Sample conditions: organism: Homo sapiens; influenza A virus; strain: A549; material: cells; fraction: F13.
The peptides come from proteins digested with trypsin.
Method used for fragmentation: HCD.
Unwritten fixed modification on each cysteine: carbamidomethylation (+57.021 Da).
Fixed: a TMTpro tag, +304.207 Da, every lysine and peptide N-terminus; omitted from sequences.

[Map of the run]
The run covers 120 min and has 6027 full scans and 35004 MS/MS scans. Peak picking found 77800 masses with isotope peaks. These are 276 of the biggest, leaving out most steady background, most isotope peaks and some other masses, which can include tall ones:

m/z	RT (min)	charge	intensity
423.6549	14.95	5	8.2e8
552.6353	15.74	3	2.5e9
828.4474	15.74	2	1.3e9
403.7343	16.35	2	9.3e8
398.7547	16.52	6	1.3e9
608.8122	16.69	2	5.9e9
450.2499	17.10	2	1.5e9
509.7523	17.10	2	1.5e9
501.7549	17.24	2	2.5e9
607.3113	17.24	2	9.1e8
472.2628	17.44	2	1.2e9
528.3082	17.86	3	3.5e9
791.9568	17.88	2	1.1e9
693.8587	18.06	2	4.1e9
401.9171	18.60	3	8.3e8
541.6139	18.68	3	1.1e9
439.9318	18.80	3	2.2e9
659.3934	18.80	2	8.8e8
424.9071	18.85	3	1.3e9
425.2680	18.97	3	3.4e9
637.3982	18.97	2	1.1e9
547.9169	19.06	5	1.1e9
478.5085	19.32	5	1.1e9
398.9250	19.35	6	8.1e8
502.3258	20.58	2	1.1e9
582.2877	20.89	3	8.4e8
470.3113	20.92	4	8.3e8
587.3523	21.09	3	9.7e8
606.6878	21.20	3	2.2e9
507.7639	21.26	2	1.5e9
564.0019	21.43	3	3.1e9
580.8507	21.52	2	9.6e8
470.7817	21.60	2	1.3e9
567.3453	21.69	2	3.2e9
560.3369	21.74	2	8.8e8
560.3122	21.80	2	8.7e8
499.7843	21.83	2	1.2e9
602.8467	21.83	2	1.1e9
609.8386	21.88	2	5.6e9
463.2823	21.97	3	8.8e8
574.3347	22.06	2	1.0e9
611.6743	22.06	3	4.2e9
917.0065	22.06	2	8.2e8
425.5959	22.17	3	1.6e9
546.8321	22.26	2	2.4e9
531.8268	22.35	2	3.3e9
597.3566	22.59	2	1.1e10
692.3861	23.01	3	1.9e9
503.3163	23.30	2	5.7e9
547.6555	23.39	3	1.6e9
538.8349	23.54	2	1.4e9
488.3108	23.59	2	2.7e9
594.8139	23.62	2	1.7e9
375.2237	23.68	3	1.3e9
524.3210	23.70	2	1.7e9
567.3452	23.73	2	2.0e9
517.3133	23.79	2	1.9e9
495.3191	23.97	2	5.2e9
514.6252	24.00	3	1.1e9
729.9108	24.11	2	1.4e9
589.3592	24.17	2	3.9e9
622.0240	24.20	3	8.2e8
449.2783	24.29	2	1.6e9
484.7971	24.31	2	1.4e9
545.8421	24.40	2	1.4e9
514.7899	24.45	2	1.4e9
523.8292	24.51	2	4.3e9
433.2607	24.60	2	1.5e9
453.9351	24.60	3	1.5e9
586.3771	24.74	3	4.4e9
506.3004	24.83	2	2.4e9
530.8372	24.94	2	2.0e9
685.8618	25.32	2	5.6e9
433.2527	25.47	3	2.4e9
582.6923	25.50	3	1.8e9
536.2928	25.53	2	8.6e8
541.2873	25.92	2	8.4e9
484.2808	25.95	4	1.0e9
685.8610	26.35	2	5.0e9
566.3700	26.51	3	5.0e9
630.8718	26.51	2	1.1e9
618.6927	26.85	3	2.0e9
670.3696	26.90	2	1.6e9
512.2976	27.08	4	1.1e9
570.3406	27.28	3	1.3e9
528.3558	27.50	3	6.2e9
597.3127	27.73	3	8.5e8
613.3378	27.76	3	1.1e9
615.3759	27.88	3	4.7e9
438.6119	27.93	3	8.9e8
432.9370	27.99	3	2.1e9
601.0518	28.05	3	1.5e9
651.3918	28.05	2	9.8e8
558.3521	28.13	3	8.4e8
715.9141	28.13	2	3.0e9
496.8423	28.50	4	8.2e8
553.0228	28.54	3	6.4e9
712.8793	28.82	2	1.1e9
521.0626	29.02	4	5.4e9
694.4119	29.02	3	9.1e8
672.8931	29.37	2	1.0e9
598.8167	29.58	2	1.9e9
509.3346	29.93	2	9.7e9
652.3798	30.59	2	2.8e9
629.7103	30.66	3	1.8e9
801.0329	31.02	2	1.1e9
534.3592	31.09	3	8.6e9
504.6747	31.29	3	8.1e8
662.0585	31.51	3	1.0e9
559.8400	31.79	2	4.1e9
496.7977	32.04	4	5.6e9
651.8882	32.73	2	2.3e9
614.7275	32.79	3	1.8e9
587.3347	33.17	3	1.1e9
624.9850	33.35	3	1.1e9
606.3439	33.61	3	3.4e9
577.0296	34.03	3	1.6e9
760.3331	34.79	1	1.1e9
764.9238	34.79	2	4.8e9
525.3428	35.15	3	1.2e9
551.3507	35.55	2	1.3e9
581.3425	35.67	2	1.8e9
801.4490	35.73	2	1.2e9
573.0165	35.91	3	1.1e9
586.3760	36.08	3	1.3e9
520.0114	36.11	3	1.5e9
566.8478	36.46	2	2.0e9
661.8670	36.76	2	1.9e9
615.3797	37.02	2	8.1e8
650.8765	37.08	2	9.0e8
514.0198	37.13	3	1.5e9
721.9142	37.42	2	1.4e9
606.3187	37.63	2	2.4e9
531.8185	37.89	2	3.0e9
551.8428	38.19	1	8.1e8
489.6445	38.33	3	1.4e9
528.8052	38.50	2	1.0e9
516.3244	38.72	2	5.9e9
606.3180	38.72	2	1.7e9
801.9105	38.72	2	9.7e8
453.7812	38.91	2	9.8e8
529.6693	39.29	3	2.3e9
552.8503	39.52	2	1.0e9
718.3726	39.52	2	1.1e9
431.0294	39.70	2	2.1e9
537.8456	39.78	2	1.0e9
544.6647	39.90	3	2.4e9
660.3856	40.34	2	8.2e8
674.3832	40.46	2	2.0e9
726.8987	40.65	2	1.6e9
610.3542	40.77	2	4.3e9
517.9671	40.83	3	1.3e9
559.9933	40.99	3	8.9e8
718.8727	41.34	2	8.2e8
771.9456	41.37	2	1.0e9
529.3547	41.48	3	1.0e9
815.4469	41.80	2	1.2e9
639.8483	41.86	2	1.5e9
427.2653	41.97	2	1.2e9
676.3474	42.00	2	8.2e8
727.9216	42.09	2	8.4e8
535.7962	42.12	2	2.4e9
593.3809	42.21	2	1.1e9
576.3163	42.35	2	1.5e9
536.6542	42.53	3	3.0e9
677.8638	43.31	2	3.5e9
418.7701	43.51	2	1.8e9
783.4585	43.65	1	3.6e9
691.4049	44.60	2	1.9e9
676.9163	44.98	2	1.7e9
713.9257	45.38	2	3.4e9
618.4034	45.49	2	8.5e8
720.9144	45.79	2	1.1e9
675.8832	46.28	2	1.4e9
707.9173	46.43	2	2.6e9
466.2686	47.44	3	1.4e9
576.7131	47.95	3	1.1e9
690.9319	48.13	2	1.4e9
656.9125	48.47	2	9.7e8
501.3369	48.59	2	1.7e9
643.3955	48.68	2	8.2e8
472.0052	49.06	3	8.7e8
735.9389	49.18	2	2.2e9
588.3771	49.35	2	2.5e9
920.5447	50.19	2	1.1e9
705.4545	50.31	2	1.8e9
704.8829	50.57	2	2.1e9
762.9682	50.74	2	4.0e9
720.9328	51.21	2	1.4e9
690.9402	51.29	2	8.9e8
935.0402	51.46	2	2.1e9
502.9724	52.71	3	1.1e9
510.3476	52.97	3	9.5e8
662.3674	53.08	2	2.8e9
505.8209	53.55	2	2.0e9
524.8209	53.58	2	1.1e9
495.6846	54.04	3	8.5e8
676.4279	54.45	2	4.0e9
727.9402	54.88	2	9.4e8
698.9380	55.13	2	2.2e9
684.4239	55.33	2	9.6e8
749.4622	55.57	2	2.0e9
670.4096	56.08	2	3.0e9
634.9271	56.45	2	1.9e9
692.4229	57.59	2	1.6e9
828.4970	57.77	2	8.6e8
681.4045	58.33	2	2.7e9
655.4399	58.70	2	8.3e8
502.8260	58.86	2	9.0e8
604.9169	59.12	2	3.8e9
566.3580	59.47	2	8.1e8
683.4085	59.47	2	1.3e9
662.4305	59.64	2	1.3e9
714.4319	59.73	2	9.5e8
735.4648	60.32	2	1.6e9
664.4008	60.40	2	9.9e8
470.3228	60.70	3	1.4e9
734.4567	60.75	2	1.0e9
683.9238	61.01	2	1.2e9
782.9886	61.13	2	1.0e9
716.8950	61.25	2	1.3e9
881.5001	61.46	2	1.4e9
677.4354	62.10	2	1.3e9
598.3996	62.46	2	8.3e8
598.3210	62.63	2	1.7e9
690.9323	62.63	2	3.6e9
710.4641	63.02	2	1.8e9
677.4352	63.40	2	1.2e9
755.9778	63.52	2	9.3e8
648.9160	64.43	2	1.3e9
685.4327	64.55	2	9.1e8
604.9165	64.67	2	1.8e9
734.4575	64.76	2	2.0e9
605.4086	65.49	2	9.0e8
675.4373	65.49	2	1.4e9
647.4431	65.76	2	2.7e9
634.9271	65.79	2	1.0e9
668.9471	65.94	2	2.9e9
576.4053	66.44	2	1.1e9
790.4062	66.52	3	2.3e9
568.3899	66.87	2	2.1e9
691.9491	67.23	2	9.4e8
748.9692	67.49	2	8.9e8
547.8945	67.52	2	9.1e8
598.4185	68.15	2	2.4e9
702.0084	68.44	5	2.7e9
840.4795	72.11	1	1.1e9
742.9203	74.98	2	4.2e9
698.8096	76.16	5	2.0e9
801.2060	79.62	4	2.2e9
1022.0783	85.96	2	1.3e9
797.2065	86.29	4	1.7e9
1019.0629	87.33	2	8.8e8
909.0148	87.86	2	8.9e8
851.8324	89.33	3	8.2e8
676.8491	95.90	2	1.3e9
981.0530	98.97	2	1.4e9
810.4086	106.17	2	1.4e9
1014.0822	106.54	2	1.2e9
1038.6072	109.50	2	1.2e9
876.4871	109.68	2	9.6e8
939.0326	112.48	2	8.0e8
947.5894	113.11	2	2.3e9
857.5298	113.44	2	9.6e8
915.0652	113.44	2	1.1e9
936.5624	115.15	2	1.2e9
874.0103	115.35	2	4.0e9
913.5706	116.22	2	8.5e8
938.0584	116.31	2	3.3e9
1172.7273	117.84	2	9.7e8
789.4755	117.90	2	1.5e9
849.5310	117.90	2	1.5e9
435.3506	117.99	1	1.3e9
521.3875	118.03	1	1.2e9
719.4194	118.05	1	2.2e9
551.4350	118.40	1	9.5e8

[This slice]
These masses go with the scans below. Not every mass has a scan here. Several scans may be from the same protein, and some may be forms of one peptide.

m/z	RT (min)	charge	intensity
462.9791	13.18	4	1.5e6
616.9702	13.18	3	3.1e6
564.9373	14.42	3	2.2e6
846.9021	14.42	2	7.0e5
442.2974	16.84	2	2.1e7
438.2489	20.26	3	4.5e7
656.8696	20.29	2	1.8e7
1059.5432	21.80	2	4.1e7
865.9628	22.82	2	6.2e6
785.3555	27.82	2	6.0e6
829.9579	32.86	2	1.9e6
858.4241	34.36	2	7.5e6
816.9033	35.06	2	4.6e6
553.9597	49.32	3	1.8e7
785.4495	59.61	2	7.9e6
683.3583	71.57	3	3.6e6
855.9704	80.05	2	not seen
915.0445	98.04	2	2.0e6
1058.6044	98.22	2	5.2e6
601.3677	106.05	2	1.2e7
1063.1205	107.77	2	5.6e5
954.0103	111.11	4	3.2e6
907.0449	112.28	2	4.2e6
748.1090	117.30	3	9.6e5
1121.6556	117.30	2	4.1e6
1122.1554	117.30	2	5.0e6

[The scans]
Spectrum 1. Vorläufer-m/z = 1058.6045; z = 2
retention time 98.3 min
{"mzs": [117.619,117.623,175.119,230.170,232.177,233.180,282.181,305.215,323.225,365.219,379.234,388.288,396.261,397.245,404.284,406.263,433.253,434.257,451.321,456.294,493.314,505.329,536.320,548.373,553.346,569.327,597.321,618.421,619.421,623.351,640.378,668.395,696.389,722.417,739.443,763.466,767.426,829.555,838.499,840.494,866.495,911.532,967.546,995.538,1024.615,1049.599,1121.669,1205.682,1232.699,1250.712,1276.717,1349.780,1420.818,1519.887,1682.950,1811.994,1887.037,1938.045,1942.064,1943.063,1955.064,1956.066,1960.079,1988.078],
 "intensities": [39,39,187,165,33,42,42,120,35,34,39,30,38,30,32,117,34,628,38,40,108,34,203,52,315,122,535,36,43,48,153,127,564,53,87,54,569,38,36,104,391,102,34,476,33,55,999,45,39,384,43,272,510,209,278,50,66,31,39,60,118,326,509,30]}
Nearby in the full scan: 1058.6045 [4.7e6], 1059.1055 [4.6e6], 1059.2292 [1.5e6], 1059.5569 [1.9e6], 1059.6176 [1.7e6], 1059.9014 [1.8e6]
Candidate: EYVAVEPLATVSPPLAR - 0.99
From: Phospholipase D2 (PLD2, O14939)
Fragment annotation: y1 = 175.119 | internal PLA = 282.181 | tag ion = 305.215 | internal PPLA = 379.234 | a1 = 406.263 | b1 = 434.257 | y4 = 456.294 | y5-NH3 = 536.320 | y5 = 553.346 | a2 = 569.327 | b2 = 597.321 | y6-NH3 = 623.351 | y6 = 640.378 | a3 = 668.395 | b3 = 696.389 | y7-NH3 = 722.417 | y7 = 739.443 | b4 = 767.426 | a5 = 838.499 | y8 = 840.494 | b5 = 866.495 | y9 = 911.532 | a6 = 967.546 | b6 = 995.538 | y10 = 1024.615 | precursor-H2O²⁺ = 1049.599 | y11 = 1121.669 | b8 = 1205.682 | y12-H2O = 1232.699 | y12 = 1250.712 | b9 = 1276.717 | y13 = 1349.780 | y14 = 1420.818 | y15 = 1519.887 | y16 = 1682.950

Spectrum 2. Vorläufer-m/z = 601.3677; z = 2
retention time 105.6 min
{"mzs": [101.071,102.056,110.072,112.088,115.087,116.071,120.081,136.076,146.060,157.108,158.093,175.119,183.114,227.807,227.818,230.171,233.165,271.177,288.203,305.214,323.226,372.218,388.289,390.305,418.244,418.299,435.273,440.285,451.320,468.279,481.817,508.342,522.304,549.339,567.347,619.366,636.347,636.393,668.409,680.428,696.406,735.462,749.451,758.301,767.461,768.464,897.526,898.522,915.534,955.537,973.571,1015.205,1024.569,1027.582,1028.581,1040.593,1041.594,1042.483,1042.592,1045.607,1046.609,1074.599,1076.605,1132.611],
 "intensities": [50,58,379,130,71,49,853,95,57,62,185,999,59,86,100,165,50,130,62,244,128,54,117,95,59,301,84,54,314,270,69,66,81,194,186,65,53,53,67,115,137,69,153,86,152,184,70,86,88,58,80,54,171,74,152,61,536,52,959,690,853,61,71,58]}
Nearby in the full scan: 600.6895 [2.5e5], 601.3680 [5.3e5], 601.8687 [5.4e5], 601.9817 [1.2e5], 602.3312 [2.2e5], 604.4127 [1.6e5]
Candidate: YVLSFLR - 0.99
From: BTB/POZ domain-containing protein KCTD15 (KCTD15, Q96SI1)
Fragment annotation: immonium R-NH3 = 112.088 | immonium F = 120.081 | immonium Y = 136.076 | y1-H2O = 157.108 | y1-NH3 = 158.093 | y1 = 175.119 | y2-NH3 = 271.177 | y2 = 288.203 | tag ion = 305.214 | y3-NH3 = 418.244 | y3 = 435.273 | a1 = 440.285 | b1 = 468.279 | y4 = 522.304 | b2-H2O = 549.339 | b2 = 567.347 | b3 = 680.428 | b4-H2O = 749.451 | b4 = 767.461

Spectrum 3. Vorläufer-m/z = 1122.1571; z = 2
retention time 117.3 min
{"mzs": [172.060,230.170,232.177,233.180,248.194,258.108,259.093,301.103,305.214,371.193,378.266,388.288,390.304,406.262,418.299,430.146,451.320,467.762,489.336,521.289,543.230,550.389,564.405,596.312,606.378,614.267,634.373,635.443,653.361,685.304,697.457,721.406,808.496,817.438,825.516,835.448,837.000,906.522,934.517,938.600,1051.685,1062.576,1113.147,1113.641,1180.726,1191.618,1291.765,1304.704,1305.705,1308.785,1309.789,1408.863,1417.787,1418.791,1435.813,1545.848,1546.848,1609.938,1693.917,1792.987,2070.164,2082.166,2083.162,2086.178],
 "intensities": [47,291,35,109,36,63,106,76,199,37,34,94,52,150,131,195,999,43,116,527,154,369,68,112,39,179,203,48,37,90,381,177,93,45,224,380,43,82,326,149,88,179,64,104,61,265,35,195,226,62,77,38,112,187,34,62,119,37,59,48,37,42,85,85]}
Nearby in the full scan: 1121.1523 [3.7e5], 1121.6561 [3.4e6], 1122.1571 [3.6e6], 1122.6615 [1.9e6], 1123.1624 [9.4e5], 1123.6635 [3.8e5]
Candidate: TDLSNVQELLQFVK selected as M+1 - 0.99
From: Protein O-glucosyltransferase 1 (POGLUT1, Q8NBL1)
Fragment annotation: internal QE = 258.108 | tag ion = 305.214 | internal QEL = 371.193 | a1 = 378.266 | b1 = 406.262 | y1 = 451.320 | b2 = 521.289 | y2 = 550.389 | a3 = 606.378 | b3 = 634.373 | y3 = 697.457 | b4 = 721.406 | y4-NH3 = 808.496 | b5-H2O = 817.438 | y4 = 825.516 | b5 = 835.448 | a6 = 906.522 | b6 = 934.517 | y5 = 938.600 | y6 = 1051.685 | b7 = 1062.576 | precursor-NH3²⁺ = 1113.147 | precursor-NH3²⁺ isotope = 1113.641 | y7 = 1180.726 | b8 = 1191.618 | y8-NH3 = 1291.765 | b9 = 1304.704 | b9 isotope = 1305.705 | y8 = 1308.785 | y8 isotope = 1309.789 | b10 = 1417.787 | b10 isotope = 1418.791 | b11 = 1545.848 | b11 isotope = 1546.848

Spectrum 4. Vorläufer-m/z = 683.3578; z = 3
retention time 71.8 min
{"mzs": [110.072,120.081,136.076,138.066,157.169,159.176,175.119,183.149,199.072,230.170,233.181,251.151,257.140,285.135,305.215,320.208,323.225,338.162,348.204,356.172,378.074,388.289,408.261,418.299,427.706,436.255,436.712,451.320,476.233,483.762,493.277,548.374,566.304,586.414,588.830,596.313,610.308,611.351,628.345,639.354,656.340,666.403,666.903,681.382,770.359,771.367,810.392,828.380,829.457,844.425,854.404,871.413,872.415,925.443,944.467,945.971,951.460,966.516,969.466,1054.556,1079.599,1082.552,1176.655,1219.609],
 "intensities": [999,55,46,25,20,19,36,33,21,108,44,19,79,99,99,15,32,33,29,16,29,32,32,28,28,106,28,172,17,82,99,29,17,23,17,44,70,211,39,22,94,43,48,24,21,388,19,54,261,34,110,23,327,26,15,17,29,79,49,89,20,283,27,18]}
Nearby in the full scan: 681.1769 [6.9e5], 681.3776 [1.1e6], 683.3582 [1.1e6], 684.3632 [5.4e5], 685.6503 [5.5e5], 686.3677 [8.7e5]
Candidate: MGYDTPLHFACK - 0.99
From: Ankyrin repeat and LEM domain-containing protein 2 (ANKLE2, Q86XL3)
Fragment annotation: immonium H = 110.072 | immonium F = 120.081 | immonium Y = 136.076 | internal LH = 251.151 | internal HF-CO = 257.140 | internal HF = 285.135 | tag ion = 305.215 | internal PLH = 348.204 | internal HFA = 356.172 | a1 = 408.261 | b1 = 436.255 | y1 = 451.320 | y5²⁺ = 483.762 | b2 = 493.277 | y7²⁺ = 588.830 | b8²⁺ = 610.308 | y2 = 611.351 | a3 = 628.345 | y8²⁺ = 639.354 | b3 = 656.340 | b4 = 771.367 | y4 = 829.457 | a5 = 844.425 | b5-H2O = 854.404 | b5 = 872.415 | b6-H2O = 951.460 | y5 = 966.516 | b6 = 969.466 | a7 = 1054.556 | y6 = 1079.599 | b7 = 1082.552 | y7 = 1176.655 | b8 = 1219.609

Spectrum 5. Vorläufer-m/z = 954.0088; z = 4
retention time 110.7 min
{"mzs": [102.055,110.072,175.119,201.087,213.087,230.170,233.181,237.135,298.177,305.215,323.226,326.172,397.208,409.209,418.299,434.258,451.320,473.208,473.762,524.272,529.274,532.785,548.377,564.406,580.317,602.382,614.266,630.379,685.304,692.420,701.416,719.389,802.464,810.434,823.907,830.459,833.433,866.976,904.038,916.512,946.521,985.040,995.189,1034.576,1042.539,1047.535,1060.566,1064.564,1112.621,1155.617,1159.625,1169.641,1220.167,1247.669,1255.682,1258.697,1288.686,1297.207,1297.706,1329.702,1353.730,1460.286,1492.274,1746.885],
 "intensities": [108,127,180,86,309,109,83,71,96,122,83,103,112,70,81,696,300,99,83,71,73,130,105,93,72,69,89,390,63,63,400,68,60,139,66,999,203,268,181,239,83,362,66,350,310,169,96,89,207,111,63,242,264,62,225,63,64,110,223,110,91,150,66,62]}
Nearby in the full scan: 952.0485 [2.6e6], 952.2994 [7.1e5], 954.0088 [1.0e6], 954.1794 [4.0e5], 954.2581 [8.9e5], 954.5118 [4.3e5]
Candidate: EPVAEPDIM(ox)ATNGVVHVITNVLQPPANRPQER selected as M+1 - 0.95
From: Transforming growth factor-beta-induced protein ig-h3 (TGFBI, Q15582)
Fragment annotation: immonium E = 102.055 | immonium H = 110.072 | y1 = 175.119 | internal AE = 201.087 | internal PD = 213.087 | internal VH = 237.135 | tag ion = 305.215 | internal PDI = 326.172 | internal PVAE = 397.208 | b1 = 434.258 | internal PDIM(ox) = 473.208 | y9-NH3²⁺ = 524.272 | y4 = 529.274 | y9²⁺ = 532.785 | a3 = 602.382 | b3 = 630.379 | b4 = 701.416 | a5 = 802.464 | y14²⁺ = 810.434 | b5 = 830.459 | y15²⁺ = 866.976 | y16²⁺ = 916.512 | y17²⁺ = 985.040 | y18²⁺ = 1034.576 | b7 = 1042.539 | y9-NH3 = 1047.535 | y9 = 1064.564 | y20²⁺ = 1112.621 | b8 = 1155.617 | y21²⁺ = 1169.641 | y22²⁺ = 1220.167 | y23²⁺ = 1255.682 | y11-NH3 = 1288.686

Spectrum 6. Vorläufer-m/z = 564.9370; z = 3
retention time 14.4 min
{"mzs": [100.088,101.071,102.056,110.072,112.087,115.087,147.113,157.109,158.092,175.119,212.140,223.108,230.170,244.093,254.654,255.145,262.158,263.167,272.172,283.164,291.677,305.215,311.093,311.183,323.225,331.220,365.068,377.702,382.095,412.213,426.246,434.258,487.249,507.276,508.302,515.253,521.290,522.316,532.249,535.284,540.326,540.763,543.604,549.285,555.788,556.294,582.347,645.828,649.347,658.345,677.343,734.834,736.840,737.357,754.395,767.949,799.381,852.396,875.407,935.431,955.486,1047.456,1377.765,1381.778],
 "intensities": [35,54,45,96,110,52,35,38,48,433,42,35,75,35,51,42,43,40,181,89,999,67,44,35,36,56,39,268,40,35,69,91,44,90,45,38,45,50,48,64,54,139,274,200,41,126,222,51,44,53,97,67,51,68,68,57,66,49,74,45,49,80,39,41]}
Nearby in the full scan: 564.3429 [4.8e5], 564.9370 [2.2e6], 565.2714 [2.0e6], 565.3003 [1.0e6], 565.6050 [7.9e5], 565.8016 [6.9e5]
Candidate: EDQM(ox)DGDGPRPR - 0.99
From: Surfeit locus protein 2 (SURF2, Q15527)
Fragment annotation: immonium Q = 101.071 | immonium E = 102.056 | immonium R-NH3 = 112.087 | y1-H2O = 157.109 | y1-NH3 = 158.092 | y1 = 175.119 | internal DQ = 244.093 | y4-NH3²⁺ = 254.654 | y2-NH3 = 255.145 | y4²⁺ = 263.167 | y2 = 272.172 | y5-NH3²⁺ = 283.164 | y5²⁺ = 291.677 | tag ion = 305.215 | internal GPR = 311.183 | y7²⁺ = 377.702 | b1 = 434.258 | y4-NH3 = 508.302 | a2 = 521.290 | precursor-CH4SO³⁺ = 543.604 | b2 = 549.285 | y5 = 582.347 | a3 = 649.347 | b3 = 677.343 | y7 = 754.395 | y8-NH3 = 852.396 | b5-CH4SO = 875.407 | b7-CH4SO = 1047.456

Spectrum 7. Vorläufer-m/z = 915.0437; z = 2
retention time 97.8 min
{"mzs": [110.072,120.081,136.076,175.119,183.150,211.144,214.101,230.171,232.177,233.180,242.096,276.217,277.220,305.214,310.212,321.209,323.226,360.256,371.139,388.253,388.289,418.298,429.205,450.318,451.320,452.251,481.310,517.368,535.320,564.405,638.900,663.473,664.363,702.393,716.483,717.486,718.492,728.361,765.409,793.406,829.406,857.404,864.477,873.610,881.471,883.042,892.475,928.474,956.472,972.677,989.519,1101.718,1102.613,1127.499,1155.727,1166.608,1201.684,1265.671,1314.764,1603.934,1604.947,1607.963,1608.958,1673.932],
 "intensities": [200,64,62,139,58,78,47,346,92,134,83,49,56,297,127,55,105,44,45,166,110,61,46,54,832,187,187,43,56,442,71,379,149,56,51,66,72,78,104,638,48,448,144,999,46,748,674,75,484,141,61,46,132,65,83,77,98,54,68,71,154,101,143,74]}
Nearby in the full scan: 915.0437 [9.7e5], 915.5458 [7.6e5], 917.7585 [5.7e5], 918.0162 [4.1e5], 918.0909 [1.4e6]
Candidate: M(ox)FEEVPIVIK - 0.99
From: Eukaryotic translation initiation factor 3 subunit H (EIF3H, O15372)
Fragment annotation: immonium F = 120.081 | tag ion = 305.214 | internal VPI = 310.212 | y1 = 451.320 | b1 = 452.251 | b2-CH4SO = 535.320 | y2 = 564.405 | y3 = 663.473 | b3-CH4SO = 664.363 | b3 = 728.361 | b4-CH4SO = 793.406 | a4 = 829.406 | b4 = 857.404 | y5 = 873.610 | precursor-CH4SO²⁺ = 883.042 | b5-CH4SO = 892.475 | a5 = 928.474 | b5 = 956.472 | y6 = 972.677 | y7 = 1101.718 | b7-CH4SO = 1102.613 | b7 = 1166.608 | b8-CH4SO = 1201.684 | b8 = 1265.671 | b9-CH4SO = 1314.764

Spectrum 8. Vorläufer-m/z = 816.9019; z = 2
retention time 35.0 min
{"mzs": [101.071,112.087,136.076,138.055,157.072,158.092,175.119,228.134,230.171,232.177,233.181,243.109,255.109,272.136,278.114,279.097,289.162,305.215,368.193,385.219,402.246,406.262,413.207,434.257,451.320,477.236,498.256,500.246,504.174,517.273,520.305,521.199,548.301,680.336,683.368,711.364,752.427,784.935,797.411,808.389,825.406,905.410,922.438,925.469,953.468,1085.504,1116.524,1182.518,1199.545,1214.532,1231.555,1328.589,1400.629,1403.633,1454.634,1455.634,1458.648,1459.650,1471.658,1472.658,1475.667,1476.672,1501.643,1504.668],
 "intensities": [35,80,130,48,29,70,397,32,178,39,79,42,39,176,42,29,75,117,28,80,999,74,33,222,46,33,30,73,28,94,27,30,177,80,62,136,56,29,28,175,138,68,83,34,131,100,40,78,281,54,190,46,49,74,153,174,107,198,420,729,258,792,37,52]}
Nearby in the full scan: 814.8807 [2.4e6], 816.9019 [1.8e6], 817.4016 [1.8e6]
Candidate: ENYNQYDLNR - 0.99
From: Carboxypeptidase M (CPM, P14384)
Fragment annotation: immonium Q = 101.071 | immonium R-NH3 = 112.087 | immonium Y = 136.076 | y1-NH3 = 158.092 | y1 = 175.119 | internal LN = 228.134 | internal NQ = 243.109 | y2-NH3 = 272.136 | internal NY = 278.114 | internal YD = 279.097 | y2 = 289.162 | tag ion = 305.215 | y3-NH3 = 385.219 | y3 = 402.246 | a1 = 406.262 | b1 = 434.257 | y4-NH3 = 500.246 | y4 = 517.273 | a2 = 520.305 | internal NQYD = 521.199 | b2 = 548.301 | y5 = 680.336 | a3 = 683.368 | b3 = 711.364 | a4 = 797.411 | y6 = 808.389 | b4 = 825.406 | y7-NH3 = 905.410 | y7 = 922.438 | a5 = 925.469 | b5 = 953.468 | y8 = 1085.504 | b6 = 1116.524 | y9-NH3 = 1182.518 | y9 = 1199.545 | b7-NH3 = 1214.532 | b7 = 1231.555

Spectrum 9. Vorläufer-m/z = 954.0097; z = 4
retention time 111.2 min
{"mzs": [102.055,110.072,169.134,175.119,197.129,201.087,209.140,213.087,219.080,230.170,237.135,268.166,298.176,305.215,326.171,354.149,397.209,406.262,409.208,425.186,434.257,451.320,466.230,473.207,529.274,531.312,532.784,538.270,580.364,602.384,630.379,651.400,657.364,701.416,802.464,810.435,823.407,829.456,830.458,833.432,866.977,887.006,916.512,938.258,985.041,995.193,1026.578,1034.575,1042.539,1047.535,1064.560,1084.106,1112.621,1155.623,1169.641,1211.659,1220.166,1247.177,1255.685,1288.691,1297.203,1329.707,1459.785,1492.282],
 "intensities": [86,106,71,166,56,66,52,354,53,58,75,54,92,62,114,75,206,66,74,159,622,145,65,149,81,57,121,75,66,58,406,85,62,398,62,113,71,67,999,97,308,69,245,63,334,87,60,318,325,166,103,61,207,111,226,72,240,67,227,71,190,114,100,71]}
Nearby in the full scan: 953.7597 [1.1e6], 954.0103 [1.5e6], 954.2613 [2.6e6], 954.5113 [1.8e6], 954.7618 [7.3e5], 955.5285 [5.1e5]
Candidate: EPVAEPDIM(ox)ATNGVVHVITNVLQPPANRPQER selected as M+1 - 0.99
From: Transforming growth factor-beta-induced protein ig-h3 (TGFBI, Q15582)
Fragment annotation: immonium E = 102.055 | immonium H = 110.072 | internal PV-CO = 169.134 | y1 = 175.119 | internal PV = 197.129 | internal AE = 201.087 | internal VH-CO = 209.140 | internal PD = 213.087 | internal M(ox)A = 219.080 | internal VH = 237.135 | internal PVA = 268.166 | tag ion = 305.215 | internal PDI = 326.171 | internal PVAE = 397.209 | a1 = 406.262 | b1 = 434.257 | internal PDIM(ox) = 473.207 | y4 = 529.274 | b2 = 531.312 | y9²⁺ = 532.784 | a3 = 602.384 | b3 = 630.379 | b4 = 701.416 | a5 = 802.464 | y14²⁺ = 810.435 | b5 = 830.458 | y15²⁺ = 866.977 | y16²⁺ = 916.512 | y17²⁺ = 985.041 | y18²⁺ = 1034.575 | b7 = 1042.539 | y9-NH3 = 1047.535 | y9 = 1064.560 | y19²⁺ = 1084.106 | y20²⁺ = 1112.621 | b8 = 1155.623 | y21²⁺ = 1169.641 | y22-NH3²⁺ = 1211.659 | y22²⁺ = 1220.166 | y23-NH3²⁺ = 1247.177 | y23²⁺ = 1255.685

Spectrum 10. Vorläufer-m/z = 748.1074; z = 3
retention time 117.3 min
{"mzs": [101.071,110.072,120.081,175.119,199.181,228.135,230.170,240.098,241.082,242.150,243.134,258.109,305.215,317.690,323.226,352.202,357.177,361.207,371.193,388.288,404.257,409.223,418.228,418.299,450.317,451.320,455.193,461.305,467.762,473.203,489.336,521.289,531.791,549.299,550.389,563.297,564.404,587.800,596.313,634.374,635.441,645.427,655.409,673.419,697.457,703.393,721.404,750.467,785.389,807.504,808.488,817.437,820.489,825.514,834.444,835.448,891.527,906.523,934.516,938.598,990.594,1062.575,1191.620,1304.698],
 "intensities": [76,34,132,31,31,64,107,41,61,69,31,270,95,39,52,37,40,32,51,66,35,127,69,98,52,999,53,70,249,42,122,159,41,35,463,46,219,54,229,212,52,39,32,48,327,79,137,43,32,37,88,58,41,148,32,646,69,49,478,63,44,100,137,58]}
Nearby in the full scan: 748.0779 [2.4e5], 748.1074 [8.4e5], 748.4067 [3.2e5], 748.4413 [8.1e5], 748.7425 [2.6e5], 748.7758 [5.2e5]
Candidate: TDLSNVQELLQFVK - 0.99
From: Protein O-glucosyltransferase 1 (POGLUT1, Q8NBL1)
Fragment annotation: immonium Q = 101.071 | immonium F = 120.081 | internal VQ = 228.135 | internal QE-H2O = 240.098 | internal LQ = 242.150 | internal EL = 243.134 | internal QE = 258.109 | tag ion = 305.215 | internal VQE = 357.177 | internal QEL = 371.193 | y1 = 451.320 | b2 = 521.289 | y2 = 550.389 | b3 = 634.374 | y3 = 697.457 | b4-H2O = 703.393 | b4 = 721.404 | y4-H2O = 807.504 | y4-NH3 = 808.488 | b5-H2O = 817.437 | y4 = 825.514 | b5 = 835.448 | a6 = 906.523 | b6 = 934.516 | y5 = 938.598 | b7 = 1062.575 | b8 = 1191.620 | b9 = 1304.698

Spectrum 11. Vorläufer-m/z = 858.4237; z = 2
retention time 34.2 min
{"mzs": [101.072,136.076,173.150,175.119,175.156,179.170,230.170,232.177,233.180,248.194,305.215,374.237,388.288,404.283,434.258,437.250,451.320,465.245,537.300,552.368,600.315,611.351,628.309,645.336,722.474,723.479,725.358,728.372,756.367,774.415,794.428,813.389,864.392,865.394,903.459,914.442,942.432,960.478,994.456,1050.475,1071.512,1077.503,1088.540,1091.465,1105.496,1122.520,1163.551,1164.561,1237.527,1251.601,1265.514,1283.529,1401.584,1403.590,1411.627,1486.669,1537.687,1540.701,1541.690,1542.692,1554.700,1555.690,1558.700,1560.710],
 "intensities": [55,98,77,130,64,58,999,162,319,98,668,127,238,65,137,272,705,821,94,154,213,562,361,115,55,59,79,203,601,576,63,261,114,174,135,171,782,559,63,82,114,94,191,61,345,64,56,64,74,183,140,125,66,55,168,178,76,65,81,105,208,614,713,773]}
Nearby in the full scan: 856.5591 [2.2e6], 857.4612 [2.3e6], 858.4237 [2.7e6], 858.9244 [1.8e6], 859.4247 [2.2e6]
Candidate: CYQGEYCK - 0.99
From: Zinc finger CCCH domain-containing protein 8 (ZC3H8, Q8N5P1)
Fragment annotation: immonium Q = 101.072 | immonium Y = 136.076 | tag ion = 305.215 | a1 = 437.250 | y1 = 451.320 | b1 = 465.245 | a2 = 600.315 | y2 = 611.351 | b2 = 628.309 | a3 = 728.372 | b3 = 756.367 | y3 = 774.415 | b4 = 813.389 | y4 = 903.459 | a5 = 914.442 | b5 = 942.432 | y5 = 960.478 | y6-NH3 = 1071.512 | a6 = 1077.503 | y6 = 1088.540 | b6 = 1105.496 | y7 = 1251.601

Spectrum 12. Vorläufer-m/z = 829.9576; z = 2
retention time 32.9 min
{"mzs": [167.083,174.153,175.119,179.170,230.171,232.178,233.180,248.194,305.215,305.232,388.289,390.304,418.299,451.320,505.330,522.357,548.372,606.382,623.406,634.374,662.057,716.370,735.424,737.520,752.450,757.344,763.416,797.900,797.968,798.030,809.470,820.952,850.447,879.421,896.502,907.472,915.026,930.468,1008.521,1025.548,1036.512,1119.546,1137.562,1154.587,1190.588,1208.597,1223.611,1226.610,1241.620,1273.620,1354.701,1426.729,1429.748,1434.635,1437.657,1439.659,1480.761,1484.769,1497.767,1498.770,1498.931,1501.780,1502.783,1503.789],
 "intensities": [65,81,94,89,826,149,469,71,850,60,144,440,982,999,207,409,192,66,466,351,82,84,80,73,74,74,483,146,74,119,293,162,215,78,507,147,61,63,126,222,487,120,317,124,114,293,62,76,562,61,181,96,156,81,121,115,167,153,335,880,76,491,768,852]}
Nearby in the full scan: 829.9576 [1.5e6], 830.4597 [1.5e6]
Candidate: ISEESGETAK - 0.99
From: Calcineurin-binding protein cabin-1 (CABIN1, Q9Y6J0)
Fragment annotation: tag ion = 305.215 | a1 = 390.304 | b1 = 418.299 | y1 = 451.320 | b2 = 505.330 | y2 = 522.357 | a3 = 606.382 | y3 = 623.406 | b3 = 634.374 | y4-NH3 = 735.424 | y4 = 752.450 | b4 = 763.416 | y5 = 809.470 | precursor-H2O²⁺ = 820.952 | b5 = 850.447 | y6 = 896.502 | b6 = 907.472 | y7-NH3 = 1008.521 | y7 = 1025.548 | b7 = 1036.512 | b8-H2O = 1119.546 | b8 = 1137.562 | y8 = 1154.587 | b9-H2O = 1190.588 | b9 = 1208.597 | y9-H2O = 1223.611 | y9 = 1241.620

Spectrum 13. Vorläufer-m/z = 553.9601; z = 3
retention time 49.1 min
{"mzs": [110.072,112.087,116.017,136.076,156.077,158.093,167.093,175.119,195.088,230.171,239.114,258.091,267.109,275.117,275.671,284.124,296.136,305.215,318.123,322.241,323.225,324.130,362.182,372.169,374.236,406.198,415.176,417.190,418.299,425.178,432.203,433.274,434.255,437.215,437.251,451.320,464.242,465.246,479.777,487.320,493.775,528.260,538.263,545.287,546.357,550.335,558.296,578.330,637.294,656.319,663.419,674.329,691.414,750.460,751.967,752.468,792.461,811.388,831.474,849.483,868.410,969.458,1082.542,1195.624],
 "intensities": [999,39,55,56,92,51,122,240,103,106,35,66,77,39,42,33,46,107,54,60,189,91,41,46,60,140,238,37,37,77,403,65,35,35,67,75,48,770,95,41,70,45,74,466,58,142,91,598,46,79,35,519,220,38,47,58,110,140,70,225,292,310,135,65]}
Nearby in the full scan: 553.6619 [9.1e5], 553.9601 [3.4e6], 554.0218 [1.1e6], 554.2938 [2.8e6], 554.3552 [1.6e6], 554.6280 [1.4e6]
Candidate: CILTGHELPCR - 0.99
From: Surfeit locus protein 2 (SURF2, Q15527)
Fragment annotation: immonium H = 110.072 | immonium R-NH3 = 112.087 | y1-NH3 = 158.093 | internal GH-CO = 167.093 | y1 = 175.119 | internal GH = 195.088 | internal HE-CO = 239.114 | internal PC = 258.091 | internal HE = 267.109 | internal TGH = 296.136 | tag ion = 305.215 | y2-NH3 = 318.123 | internal GHE = 324.130 | y6²⁺ = 406.198 | y3-NH3 = 415.176 | internal TGHE = 425.178 | y3 = 432.203 | internal GHEL = 437.215 | a1 = 437.251 | b1 = 465.246 | b6²⁺ = 493.775 | y4-NH3 = 528.260 | y4 = 545.287 | a2 = 550.335 | b7²⁺ = 558.296 | b2 = 578.330 | y5-H2O = 656.319 | a3 = 663.419 | y5 = 674.329 | b3 = 691.414 | b4 = 792.461 | y6 = 811.388 | b5-H2O = 831.474 | b5 = 849.483 | y7 = 868.410 | y8 = 969.458 | y9 = 1082.542 | y10 = 1195.624

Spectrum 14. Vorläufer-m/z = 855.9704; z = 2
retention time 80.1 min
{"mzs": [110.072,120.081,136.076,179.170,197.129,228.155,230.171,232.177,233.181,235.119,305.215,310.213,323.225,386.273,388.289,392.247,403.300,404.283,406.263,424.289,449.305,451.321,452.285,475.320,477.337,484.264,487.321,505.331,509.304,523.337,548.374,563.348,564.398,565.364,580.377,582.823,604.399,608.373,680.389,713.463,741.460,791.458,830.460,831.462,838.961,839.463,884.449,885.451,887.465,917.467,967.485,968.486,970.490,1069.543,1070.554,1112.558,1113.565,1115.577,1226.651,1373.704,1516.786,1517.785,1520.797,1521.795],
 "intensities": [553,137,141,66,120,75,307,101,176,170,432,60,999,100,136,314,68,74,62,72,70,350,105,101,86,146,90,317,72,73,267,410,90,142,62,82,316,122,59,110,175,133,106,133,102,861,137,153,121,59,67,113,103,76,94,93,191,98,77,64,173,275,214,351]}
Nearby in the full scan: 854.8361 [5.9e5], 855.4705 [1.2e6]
Candidate: no peptide assigned

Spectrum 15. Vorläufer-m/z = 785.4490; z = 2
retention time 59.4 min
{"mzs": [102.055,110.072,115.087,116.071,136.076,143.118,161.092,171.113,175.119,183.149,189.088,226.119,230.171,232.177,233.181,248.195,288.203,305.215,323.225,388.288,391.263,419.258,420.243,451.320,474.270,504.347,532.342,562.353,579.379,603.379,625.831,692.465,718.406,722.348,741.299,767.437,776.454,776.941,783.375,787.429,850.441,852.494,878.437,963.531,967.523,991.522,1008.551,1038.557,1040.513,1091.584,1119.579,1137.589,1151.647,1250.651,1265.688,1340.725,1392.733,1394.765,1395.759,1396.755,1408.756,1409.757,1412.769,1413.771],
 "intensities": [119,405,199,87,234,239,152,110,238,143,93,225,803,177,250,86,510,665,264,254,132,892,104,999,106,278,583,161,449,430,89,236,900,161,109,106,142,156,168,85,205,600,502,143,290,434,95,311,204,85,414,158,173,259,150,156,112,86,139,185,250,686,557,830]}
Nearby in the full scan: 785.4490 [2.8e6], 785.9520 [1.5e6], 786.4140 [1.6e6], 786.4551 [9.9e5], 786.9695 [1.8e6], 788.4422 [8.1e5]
Candidate: NLADCLQK - 0.99
From: Large ribosomal subunit protein mL62 (MRPL58, Q14197)
Fragment annotation: tag ion = 305.215 | a1 = 391.263 | b1 = 419.258 | y1 = 451.320 | a2 = 504.347 | b2 = 532.342 | y2-NH3 = 562.353 | y2 = 579.379 | b3 = 603.379 | y3 = 692.465 | b4 = 718.406 | precursor-NH3²⁺ = 776.941 | a5 = 850.441 | y4 = 852.494 | b5 = 878.437 | a6 = 963.531 | y5 = 967.523 | b6 = 991.522 | y6 = 1038.557 | a7 = 1091.584 | b7 = 1119.579 | y7 = 1151.647

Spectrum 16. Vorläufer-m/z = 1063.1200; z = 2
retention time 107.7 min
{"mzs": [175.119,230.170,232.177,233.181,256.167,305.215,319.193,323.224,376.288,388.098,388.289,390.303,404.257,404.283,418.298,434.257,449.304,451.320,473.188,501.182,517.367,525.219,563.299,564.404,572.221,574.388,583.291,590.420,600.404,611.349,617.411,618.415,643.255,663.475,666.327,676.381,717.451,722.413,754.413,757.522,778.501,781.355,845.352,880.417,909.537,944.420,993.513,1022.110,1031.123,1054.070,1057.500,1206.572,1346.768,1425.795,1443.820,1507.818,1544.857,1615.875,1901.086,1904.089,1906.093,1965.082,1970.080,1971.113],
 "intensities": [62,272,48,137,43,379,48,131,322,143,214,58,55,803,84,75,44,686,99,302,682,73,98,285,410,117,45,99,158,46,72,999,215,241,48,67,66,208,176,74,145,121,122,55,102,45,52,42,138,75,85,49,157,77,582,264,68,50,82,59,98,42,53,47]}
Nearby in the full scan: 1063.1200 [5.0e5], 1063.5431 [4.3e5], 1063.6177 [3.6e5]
Candidate: VLTPPM(ox)GTVMDVLK - 0.95
From: Transforming growth factor-beta-induced protein ig-h3 (TGFBI, Q15582)
Fragment annotation: tag ion = 305.215 | a1 = 376.288 | b1 = 404.283 | y1 = 451.320 | b2 = 517.367 | y2 = 564.404 | a3 = 590.420 | b3-H2O = 600.404 | b3 = 618.415 | y3 = 663.475 | y11-CH4SO²⁺ = 722.413 | y11²⁺ = 754.413 | y4 = 778.501 | y5 = 909.537 | precursor-CH4SO²⁺ = 1031.123 | y10-CH4SO = 1346.768 | y11-CH4SO = 1443.820 | y11 = 1507.818

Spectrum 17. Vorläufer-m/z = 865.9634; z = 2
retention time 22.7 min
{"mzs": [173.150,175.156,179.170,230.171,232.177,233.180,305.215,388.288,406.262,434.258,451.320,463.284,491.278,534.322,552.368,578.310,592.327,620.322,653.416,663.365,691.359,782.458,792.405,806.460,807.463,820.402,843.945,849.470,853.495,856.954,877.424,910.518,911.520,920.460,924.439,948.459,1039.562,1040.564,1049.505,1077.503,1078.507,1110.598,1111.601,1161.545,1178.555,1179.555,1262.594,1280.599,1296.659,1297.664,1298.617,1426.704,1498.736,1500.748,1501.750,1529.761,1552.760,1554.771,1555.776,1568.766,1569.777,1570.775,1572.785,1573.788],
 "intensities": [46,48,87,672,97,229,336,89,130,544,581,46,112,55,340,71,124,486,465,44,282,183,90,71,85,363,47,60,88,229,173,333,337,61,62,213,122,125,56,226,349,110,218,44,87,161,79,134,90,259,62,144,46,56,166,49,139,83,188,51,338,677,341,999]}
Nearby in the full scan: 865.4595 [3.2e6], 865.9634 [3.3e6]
Candidate: EGEAEGAETTK selected as M+1 - 0.99
From: Serine/threonine-protein kinase Chk2 (CHEK2, O96017)
Fragment annotation: tag ion = 305.215 | a1 = 406.262 | b1 = 434.258 | y1 = 451.320 | a2 = 463.284 | b2 = 491.278 | y2 = 552.368 | a3 = 592.327 | b3 = 620.322 | y3 = 653.416 | a4 = 663.365 | b4 = 691.359 | y4 = 782.458 | a5 = 792.405 | b5 = 820.402 | y5 = 853.495 | precursor-NH3²⁺ = 856.954 | b6 = 877.424 | y6 = 910.518 | y6 isotope = 911.520 | a7 = 920.460 | b7 = 948.459 | y7 = 1039.562 | y7 isotope = 1040.564 | a8 = 1049.505 | b8 = 1077.503 | b8 isotope = 1078.507 | y8 = 1110.598 | y8 isotope = 1111.601 | b9 = 1178.555 | b9 isotope = 1179.555 | y10 = 1296.659 | y10 isotope = 1297.664

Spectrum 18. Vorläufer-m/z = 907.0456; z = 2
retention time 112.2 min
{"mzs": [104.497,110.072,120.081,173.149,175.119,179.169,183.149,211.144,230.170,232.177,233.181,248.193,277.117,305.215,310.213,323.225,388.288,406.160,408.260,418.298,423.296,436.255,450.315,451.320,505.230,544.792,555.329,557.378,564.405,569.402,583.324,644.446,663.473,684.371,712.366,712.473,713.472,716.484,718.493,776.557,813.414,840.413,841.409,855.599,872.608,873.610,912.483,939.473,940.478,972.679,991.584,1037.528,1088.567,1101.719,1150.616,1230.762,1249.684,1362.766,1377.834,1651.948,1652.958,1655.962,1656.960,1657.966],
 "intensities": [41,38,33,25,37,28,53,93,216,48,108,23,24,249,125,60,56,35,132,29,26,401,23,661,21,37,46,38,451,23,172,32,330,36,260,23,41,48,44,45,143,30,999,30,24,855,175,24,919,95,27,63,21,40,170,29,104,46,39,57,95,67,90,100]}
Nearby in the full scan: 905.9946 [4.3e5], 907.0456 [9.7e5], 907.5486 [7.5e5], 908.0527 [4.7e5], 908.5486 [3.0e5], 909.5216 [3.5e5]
Against scan 7, the neutral mass is about 16.00 Da lighter. The peaks in common include scan 7's y1, y2, y3, y5, y6 and y7. Shifted by that mass: scan 7's b1 to 436.255, b3 to 712.366, b4 to 841.409, b5 to 940.478, b7 to 1150.616.
Candidate: MFEEVPIVIK - 0.99
From: Eukaryotic translation initiation factor 3 subunit H (EIF3H, O15372)
Fragment annotation: immonium F = 120.081 | internal PI-CO = 183.149 | internal PI = 211.144 | internal FE = 277.117 | tag ion = 305.215 | internal VPI = 310.213 | internal FEE = 406.160 | a1 = 408.260 | internal PIVI = 423.296 | b1 = 436.255 | y1 = 451.320 | internal FEEV = 505.230 | a2 = 555.329 | y2 = 564.405 | b2 = 583.324 | y3 = 663.473 | a3 = 684.371 | b3 = 712.366 | y4 = 776.557 | a4 = 813.414 | b4 = 841.409 | y5 = 873.610 | a5 = 912.483 | b5 = 940.478 | y6 = 972.679 | b6 = 1037.528 | y7 = 1101.719 | b7 = 1150.616 | y8 = 1230.762 | b8 = 1249.684 | b9 = 1362.766 | y9 = 1377.834

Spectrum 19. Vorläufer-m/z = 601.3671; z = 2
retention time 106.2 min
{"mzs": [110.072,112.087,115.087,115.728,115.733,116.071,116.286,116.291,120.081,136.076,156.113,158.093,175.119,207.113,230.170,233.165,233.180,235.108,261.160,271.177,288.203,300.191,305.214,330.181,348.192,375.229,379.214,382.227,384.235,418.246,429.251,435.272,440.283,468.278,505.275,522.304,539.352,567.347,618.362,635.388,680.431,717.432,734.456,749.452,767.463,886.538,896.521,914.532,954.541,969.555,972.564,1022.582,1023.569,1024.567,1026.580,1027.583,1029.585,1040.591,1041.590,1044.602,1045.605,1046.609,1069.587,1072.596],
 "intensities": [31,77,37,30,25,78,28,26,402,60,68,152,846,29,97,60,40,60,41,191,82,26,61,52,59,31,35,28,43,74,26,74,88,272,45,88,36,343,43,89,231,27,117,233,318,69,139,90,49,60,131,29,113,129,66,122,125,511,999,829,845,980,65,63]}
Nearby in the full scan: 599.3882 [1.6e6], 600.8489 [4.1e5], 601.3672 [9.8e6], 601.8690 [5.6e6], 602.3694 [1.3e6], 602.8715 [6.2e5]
Same precursor as scan 2. Recurring here: scan 2's b1, b2, b3, b4, y1, y2, y3 and y4.
Candidate: YVLSFLR - 0.99
From: BTB/POZ domain-containing protein KCTD15 (KCTD15, Q96SI1)
Fragment annotation: immonium R-NH3 = 112.087 | immonium F = 120.081 | immonium Y = 136.076 | y1-NH3 = 158.093 | y1 = 175.119 | y2-NH3 = 271.177 | y2 = 288.203 | internal VLS = 300.191 | tag ion = 305.214 | internal LSF-H2O = 330.181 | internal LSF = 348.192 | y3-NH3 = 418.246 | y3 = 435.272 | a1 = 440.283 | b1 = 468.278 | y4-NH3 = 505.275 | y4 = 522.304 | a2 = 539.352 | b2 = 567.347 | y5-NH3 = 618.362 | y5 = 635.388 | b3 = 680.431 | y6-NH3 = 717.432 | y6 = 734.456 | b4-H2O = 749.452 | b4 = 767.463 | a5 = 886.538 | b5-H2O = 896.521 | b5 = 914.532

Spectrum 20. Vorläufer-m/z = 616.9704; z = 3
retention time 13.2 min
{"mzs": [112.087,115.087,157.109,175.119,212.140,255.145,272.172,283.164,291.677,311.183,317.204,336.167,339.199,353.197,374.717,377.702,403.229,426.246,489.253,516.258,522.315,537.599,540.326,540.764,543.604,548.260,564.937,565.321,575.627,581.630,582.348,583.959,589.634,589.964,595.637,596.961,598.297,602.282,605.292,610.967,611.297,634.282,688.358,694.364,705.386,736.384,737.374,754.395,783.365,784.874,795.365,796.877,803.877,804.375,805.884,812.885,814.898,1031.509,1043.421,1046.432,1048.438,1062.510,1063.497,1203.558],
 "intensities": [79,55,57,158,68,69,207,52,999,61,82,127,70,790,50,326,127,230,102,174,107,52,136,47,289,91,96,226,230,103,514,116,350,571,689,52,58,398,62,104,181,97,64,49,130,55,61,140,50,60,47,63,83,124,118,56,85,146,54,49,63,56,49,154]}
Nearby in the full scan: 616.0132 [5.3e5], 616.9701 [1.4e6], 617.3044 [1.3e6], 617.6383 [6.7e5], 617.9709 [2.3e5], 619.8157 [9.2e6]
Against scan 6, the neutral mass is about 156.10 Da heavier. The peaks in common include that scan's y1, y2, y5, y5²⁺, y7 and y7²⁺. Shifted by that mass: that scan's b2 to 705.386 (b3 here).
Candidate: REDQM(ox)DGDGPRPR - 0.90
From: Surfeit locus protein 2 (SURF2, Q15527)
Fragment annotation: immonium R-NH3 = 112.087 | y1-H2O = 157.109 | y1 = 175.119 | y2-NH3 = 255.145 | y2 = 272.172 | y5-NH3²⁺ = 283.164 | y5²⁺ = 291.677 | internal GPR = 311.183 | b3²⁺ = 353.197 | y7²⁺ = 377.702 | b6²⁺ = 548.260 | y5-NH3 = 565.321 | y5 = 582.348 | precursor-CH4SO³⁺ = 595.637 | precursor-H2O³⁺ = 610.967 | precursor-NH3³⁺ = 611.297 | b8²⁺ = 634.282 | b3-NH3 = 688.358 | b3 = 705.386 | y7-H2O = 736.384 | y7-NH3 = 737.374 | y7 = 754.395 | b6-CH4SO = 1031.509 | b8-CH4SO = 1203.558

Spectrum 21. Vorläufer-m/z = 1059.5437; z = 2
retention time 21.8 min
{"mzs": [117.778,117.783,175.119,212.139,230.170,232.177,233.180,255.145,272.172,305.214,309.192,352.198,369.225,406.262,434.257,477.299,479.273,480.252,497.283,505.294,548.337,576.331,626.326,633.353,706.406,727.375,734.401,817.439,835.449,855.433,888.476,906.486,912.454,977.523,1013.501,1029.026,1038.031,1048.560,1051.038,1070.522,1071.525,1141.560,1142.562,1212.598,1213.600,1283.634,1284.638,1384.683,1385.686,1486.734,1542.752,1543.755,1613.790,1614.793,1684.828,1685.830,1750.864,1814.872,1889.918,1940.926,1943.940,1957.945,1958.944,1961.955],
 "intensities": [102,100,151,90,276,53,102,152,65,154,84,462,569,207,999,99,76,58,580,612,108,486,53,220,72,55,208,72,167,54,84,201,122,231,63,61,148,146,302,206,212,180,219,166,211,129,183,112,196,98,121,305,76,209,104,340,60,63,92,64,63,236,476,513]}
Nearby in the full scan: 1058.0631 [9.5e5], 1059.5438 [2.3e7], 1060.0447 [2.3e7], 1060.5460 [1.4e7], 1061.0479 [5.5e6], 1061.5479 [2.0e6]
Candidate: EAAGTTAAAGTGGATEQPPR - 0.99
From: U4/U6.U5 tri-snRNP-associated protein 1 (SART1, O43290)
Fragment annotation: y1 = 175.119 | y2-NH3 = 255.145 | y2 = 272.172 | tag ion = 305.214 | y3-NH3 = 352.198 | y3 = 369.225 | a1 = 406.262 | b1 = 434.257 | a2 = 477.299 | y4-H2O = 479.273 | y4-NH3 = 480.252 | y4 = 497.283 | b2 = 505.294 | a3 = 548.337 | b3 = 576.331 | y5 = 626.326 | b4 = 633.353 | a5 = 706.406 | y6 = 727.375 | b5 = 734.401 | b6-H2O = 817.439 | b6 = 835.449 | y8 = 855.433 | b7-H2O = 888.476 | b7 = 906.486 | y9 = 912.454 | b8 = 977.523 | y10 = 1013.501 | b9 = 1048.560 | precursor-NH3²⁺ = 1051.038 | y11 = 1070.522 | y11 isotope = 1071.525 | y12 = 1141.560 | y12 isotope = 1142.562 | y13 = 1212.598 | y13 isotope = 1213.600 | y14 = 1283.634 | y14 isotope = 1284.638 | y15 = 1384.683 | y17 = 1542.752 | y18 = 1613.790 | y19 = 1684.828

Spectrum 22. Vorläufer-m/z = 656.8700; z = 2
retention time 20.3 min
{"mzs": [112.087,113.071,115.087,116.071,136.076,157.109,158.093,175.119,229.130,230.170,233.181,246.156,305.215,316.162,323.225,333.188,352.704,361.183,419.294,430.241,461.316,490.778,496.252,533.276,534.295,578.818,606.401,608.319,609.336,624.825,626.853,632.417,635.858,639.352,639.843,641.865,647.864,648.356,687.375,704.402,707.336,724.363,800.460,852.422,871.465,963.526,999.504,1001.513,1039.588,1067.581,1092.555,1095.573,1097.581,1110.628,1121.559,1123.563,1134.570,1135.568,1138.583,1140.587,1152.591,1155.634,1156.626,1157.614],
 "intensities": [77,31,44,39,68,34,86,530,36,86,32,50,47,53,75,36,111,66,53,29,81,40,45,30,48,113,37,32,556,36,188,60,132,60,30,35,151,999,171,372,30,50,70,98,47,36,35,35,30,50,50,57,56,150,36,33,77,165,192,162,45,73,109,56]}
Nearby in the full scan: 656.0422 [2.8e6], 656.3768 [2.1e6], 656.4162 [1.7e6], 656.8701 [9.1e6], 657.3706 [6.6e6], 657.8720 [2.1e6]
Candidate: RQDLYSAR - 0.99
From: U4/U6.U5 tri-snRNP-associated protein 1 (SART1, O43290)
Fragment annotation: immonium R-NH3 = 112.087 | immonium Y = 136.076 | y1-H2O = 157.109 | y1-NH3 = 158.093 | y1 = 175.119 | y2-NH3 = 229.130 | y2 = 246.156 | tag ion = 305.215 | y3-NH3 = 316.162 | y3 = 333.188 | b1 = 461.316 | b5²⁺ = 490.778 | y4 = 496.252 | b6²⁺ = 534.295 | y5 = 609.336 | precursor-H2O²⁺ = 647.864 | precursor-NH3²⁺ = 648.356 | b3-NH3 = 687.375 | b3 = 704.402 | y6-NH3 = 707.336 | y6 = 724.363 | b4-NH3 = 800.460 | y7 = 852.422 | b5-NH3 = 963.526 | a6 = 1039.588 | b6 = 1067.581

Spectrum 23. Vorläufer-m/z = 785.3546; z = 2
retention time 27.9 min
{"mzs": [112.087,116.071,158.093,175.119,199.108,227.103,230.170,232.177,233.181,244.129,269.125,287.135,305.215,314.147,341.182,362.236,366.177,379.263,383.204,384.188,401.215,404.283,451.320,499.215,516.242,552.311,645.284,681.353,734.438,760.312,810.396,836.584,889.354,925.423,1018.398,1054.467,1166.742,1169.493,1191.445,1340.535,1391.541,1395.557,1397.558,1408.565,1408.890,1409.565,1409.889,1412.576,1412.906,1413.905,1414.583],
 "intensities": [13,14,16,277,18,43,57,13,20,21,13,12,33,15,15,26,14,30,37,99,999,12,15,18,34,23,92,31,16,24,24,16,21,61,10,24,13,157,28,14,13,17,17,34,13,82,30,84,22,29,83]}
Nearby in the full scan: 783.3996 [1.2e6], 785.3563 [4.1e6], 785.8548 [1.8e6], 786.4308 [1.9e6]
Candidate: GW(kyn)EEDEDPER - 0.90
From: U4/U6.U5 tri-snRNP-associated protein 1 (SART1, O43290)
Fragment annotation: immonium R-NH3 = 112.087 | y1-NH3 = 158.093 | y1 = 175.119 | internal PE-CO = 199.108 | internal PE = 227.103 | y2-NH3 = 287.135 | tag ion = 305.215 | b1 = 362.236 | y3-H2O = 383.204 | y3-NH3 = 384.188 | y3 = 401.215 | y4-NH3 = 499.215 | y4 = 516.242 | b2 = 552.311 | y5 = 645.284 | b3 = 681.353 | y6 = 760.312 | b4 = 810.396 | y7 = 889.354 | b5 = 925.423 | y8 = 1018.398 | b6 = 1054.467 | b7 = 1169.493 | y9-NH3 = 1191.445

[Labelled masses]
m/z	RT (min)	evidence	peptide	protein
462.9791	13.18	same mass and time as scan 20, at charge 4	REDQM(ox)DGDGPRPR	SURF2
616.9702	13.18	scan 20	REDQM(ox)DGDGPRPR	SURF2
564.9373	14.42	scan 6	EDQM(ox)DGDGPRPR	SURF2
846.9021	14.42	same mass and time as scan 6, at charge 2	EDQM(ox)DGDGPRPR	SURF2
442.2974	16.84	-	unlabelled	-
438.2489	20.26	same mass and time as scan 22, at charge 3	RQDLYSAR	SART1
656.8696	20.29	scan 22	RQDLYSAR	SART1
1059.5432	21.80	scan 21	EAAGTTAAAGTGGATEQPPR	SART1
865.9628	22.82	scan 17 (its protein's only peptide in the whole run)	EGEAEGAETTK selected as M+1	CHEK2 (rests on one peptide)
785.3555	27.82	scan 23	GW(kyn)EEDEDPER	SART1
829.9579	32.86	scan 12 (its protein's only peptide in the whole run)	ISEESGETAK	CABIN1 (rests on one peptide)
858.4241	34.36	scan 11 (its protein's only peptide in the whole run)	CYQGEYCK	ZC3H8 (rests on one peptide)
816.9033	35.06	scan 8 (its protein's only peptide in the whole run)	ENYNQYDLNR	CPM (rests on one peptide)
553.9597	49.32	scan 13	CILTGHELPCR	SURF2
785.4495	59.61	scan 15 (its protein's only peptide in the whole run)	NLADCLQK	MRPL58 (rests on one peptide)
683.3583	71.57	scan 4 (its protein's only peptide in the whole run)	MGYDTPLHFACK	ANKLE2 (rests on one peptide)
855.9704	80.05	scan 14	unlabelled	-
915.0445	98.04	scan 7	M(ox)FEEVPIVIK	EIF3H
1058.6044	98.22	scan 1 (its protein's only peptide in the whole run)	EYVAVEPLATVSPPLAR	PLD2 (rests on one peptide)
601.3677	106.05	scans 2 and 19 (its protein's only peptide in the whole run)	YVLSFLR	KCTD15 (rests on one peptide)
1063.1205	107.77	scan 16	VLTPPM(ox)GTVMDVLK	TGFBI
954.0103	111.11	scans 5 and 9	EPVAEPDIM(ox)ATNGVVHVITNVLQPPANRPQER selected as M+1	TGFBI
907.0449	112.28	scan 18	MFEEVPIVIK	EIF3H
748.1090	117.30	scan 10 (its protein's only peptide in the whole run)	TDLSNVQELLQFVK	POGLUT1 (rests on one peptide)
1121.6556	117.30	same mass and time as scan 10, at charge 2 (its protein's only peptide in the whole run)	TDLSNVQELLQFVK	POGLUT1 (rests on one peptide)
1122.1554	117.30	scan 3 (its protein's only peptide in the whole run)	TDLSNVQELLQFVK selected as M+1	POGLUT1 (rests on one peptide)

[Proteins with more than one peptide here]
- Scans 5, 9 and 16: 2 peptides of Transforming growth factor-beta-induced protein ig-h3 (TGFBI, Q15582). These scans cover residues 497-510 and 611-642 of its 683 residues.
- Scans 6, 13 and 20: 3 peptides of Surfeit locus protein 2 (SURF2, Q15527). These scans cover residues 29-39 and 135-147 of its 256 residues.
- Scans 21, 22 and 23: 3 peptides of U4/U6.U5 tri-snRNP-associated protein 1 (SART1, O43290). These scans cover residues 12-31, 245-252 and 538-547 of its 800 residues.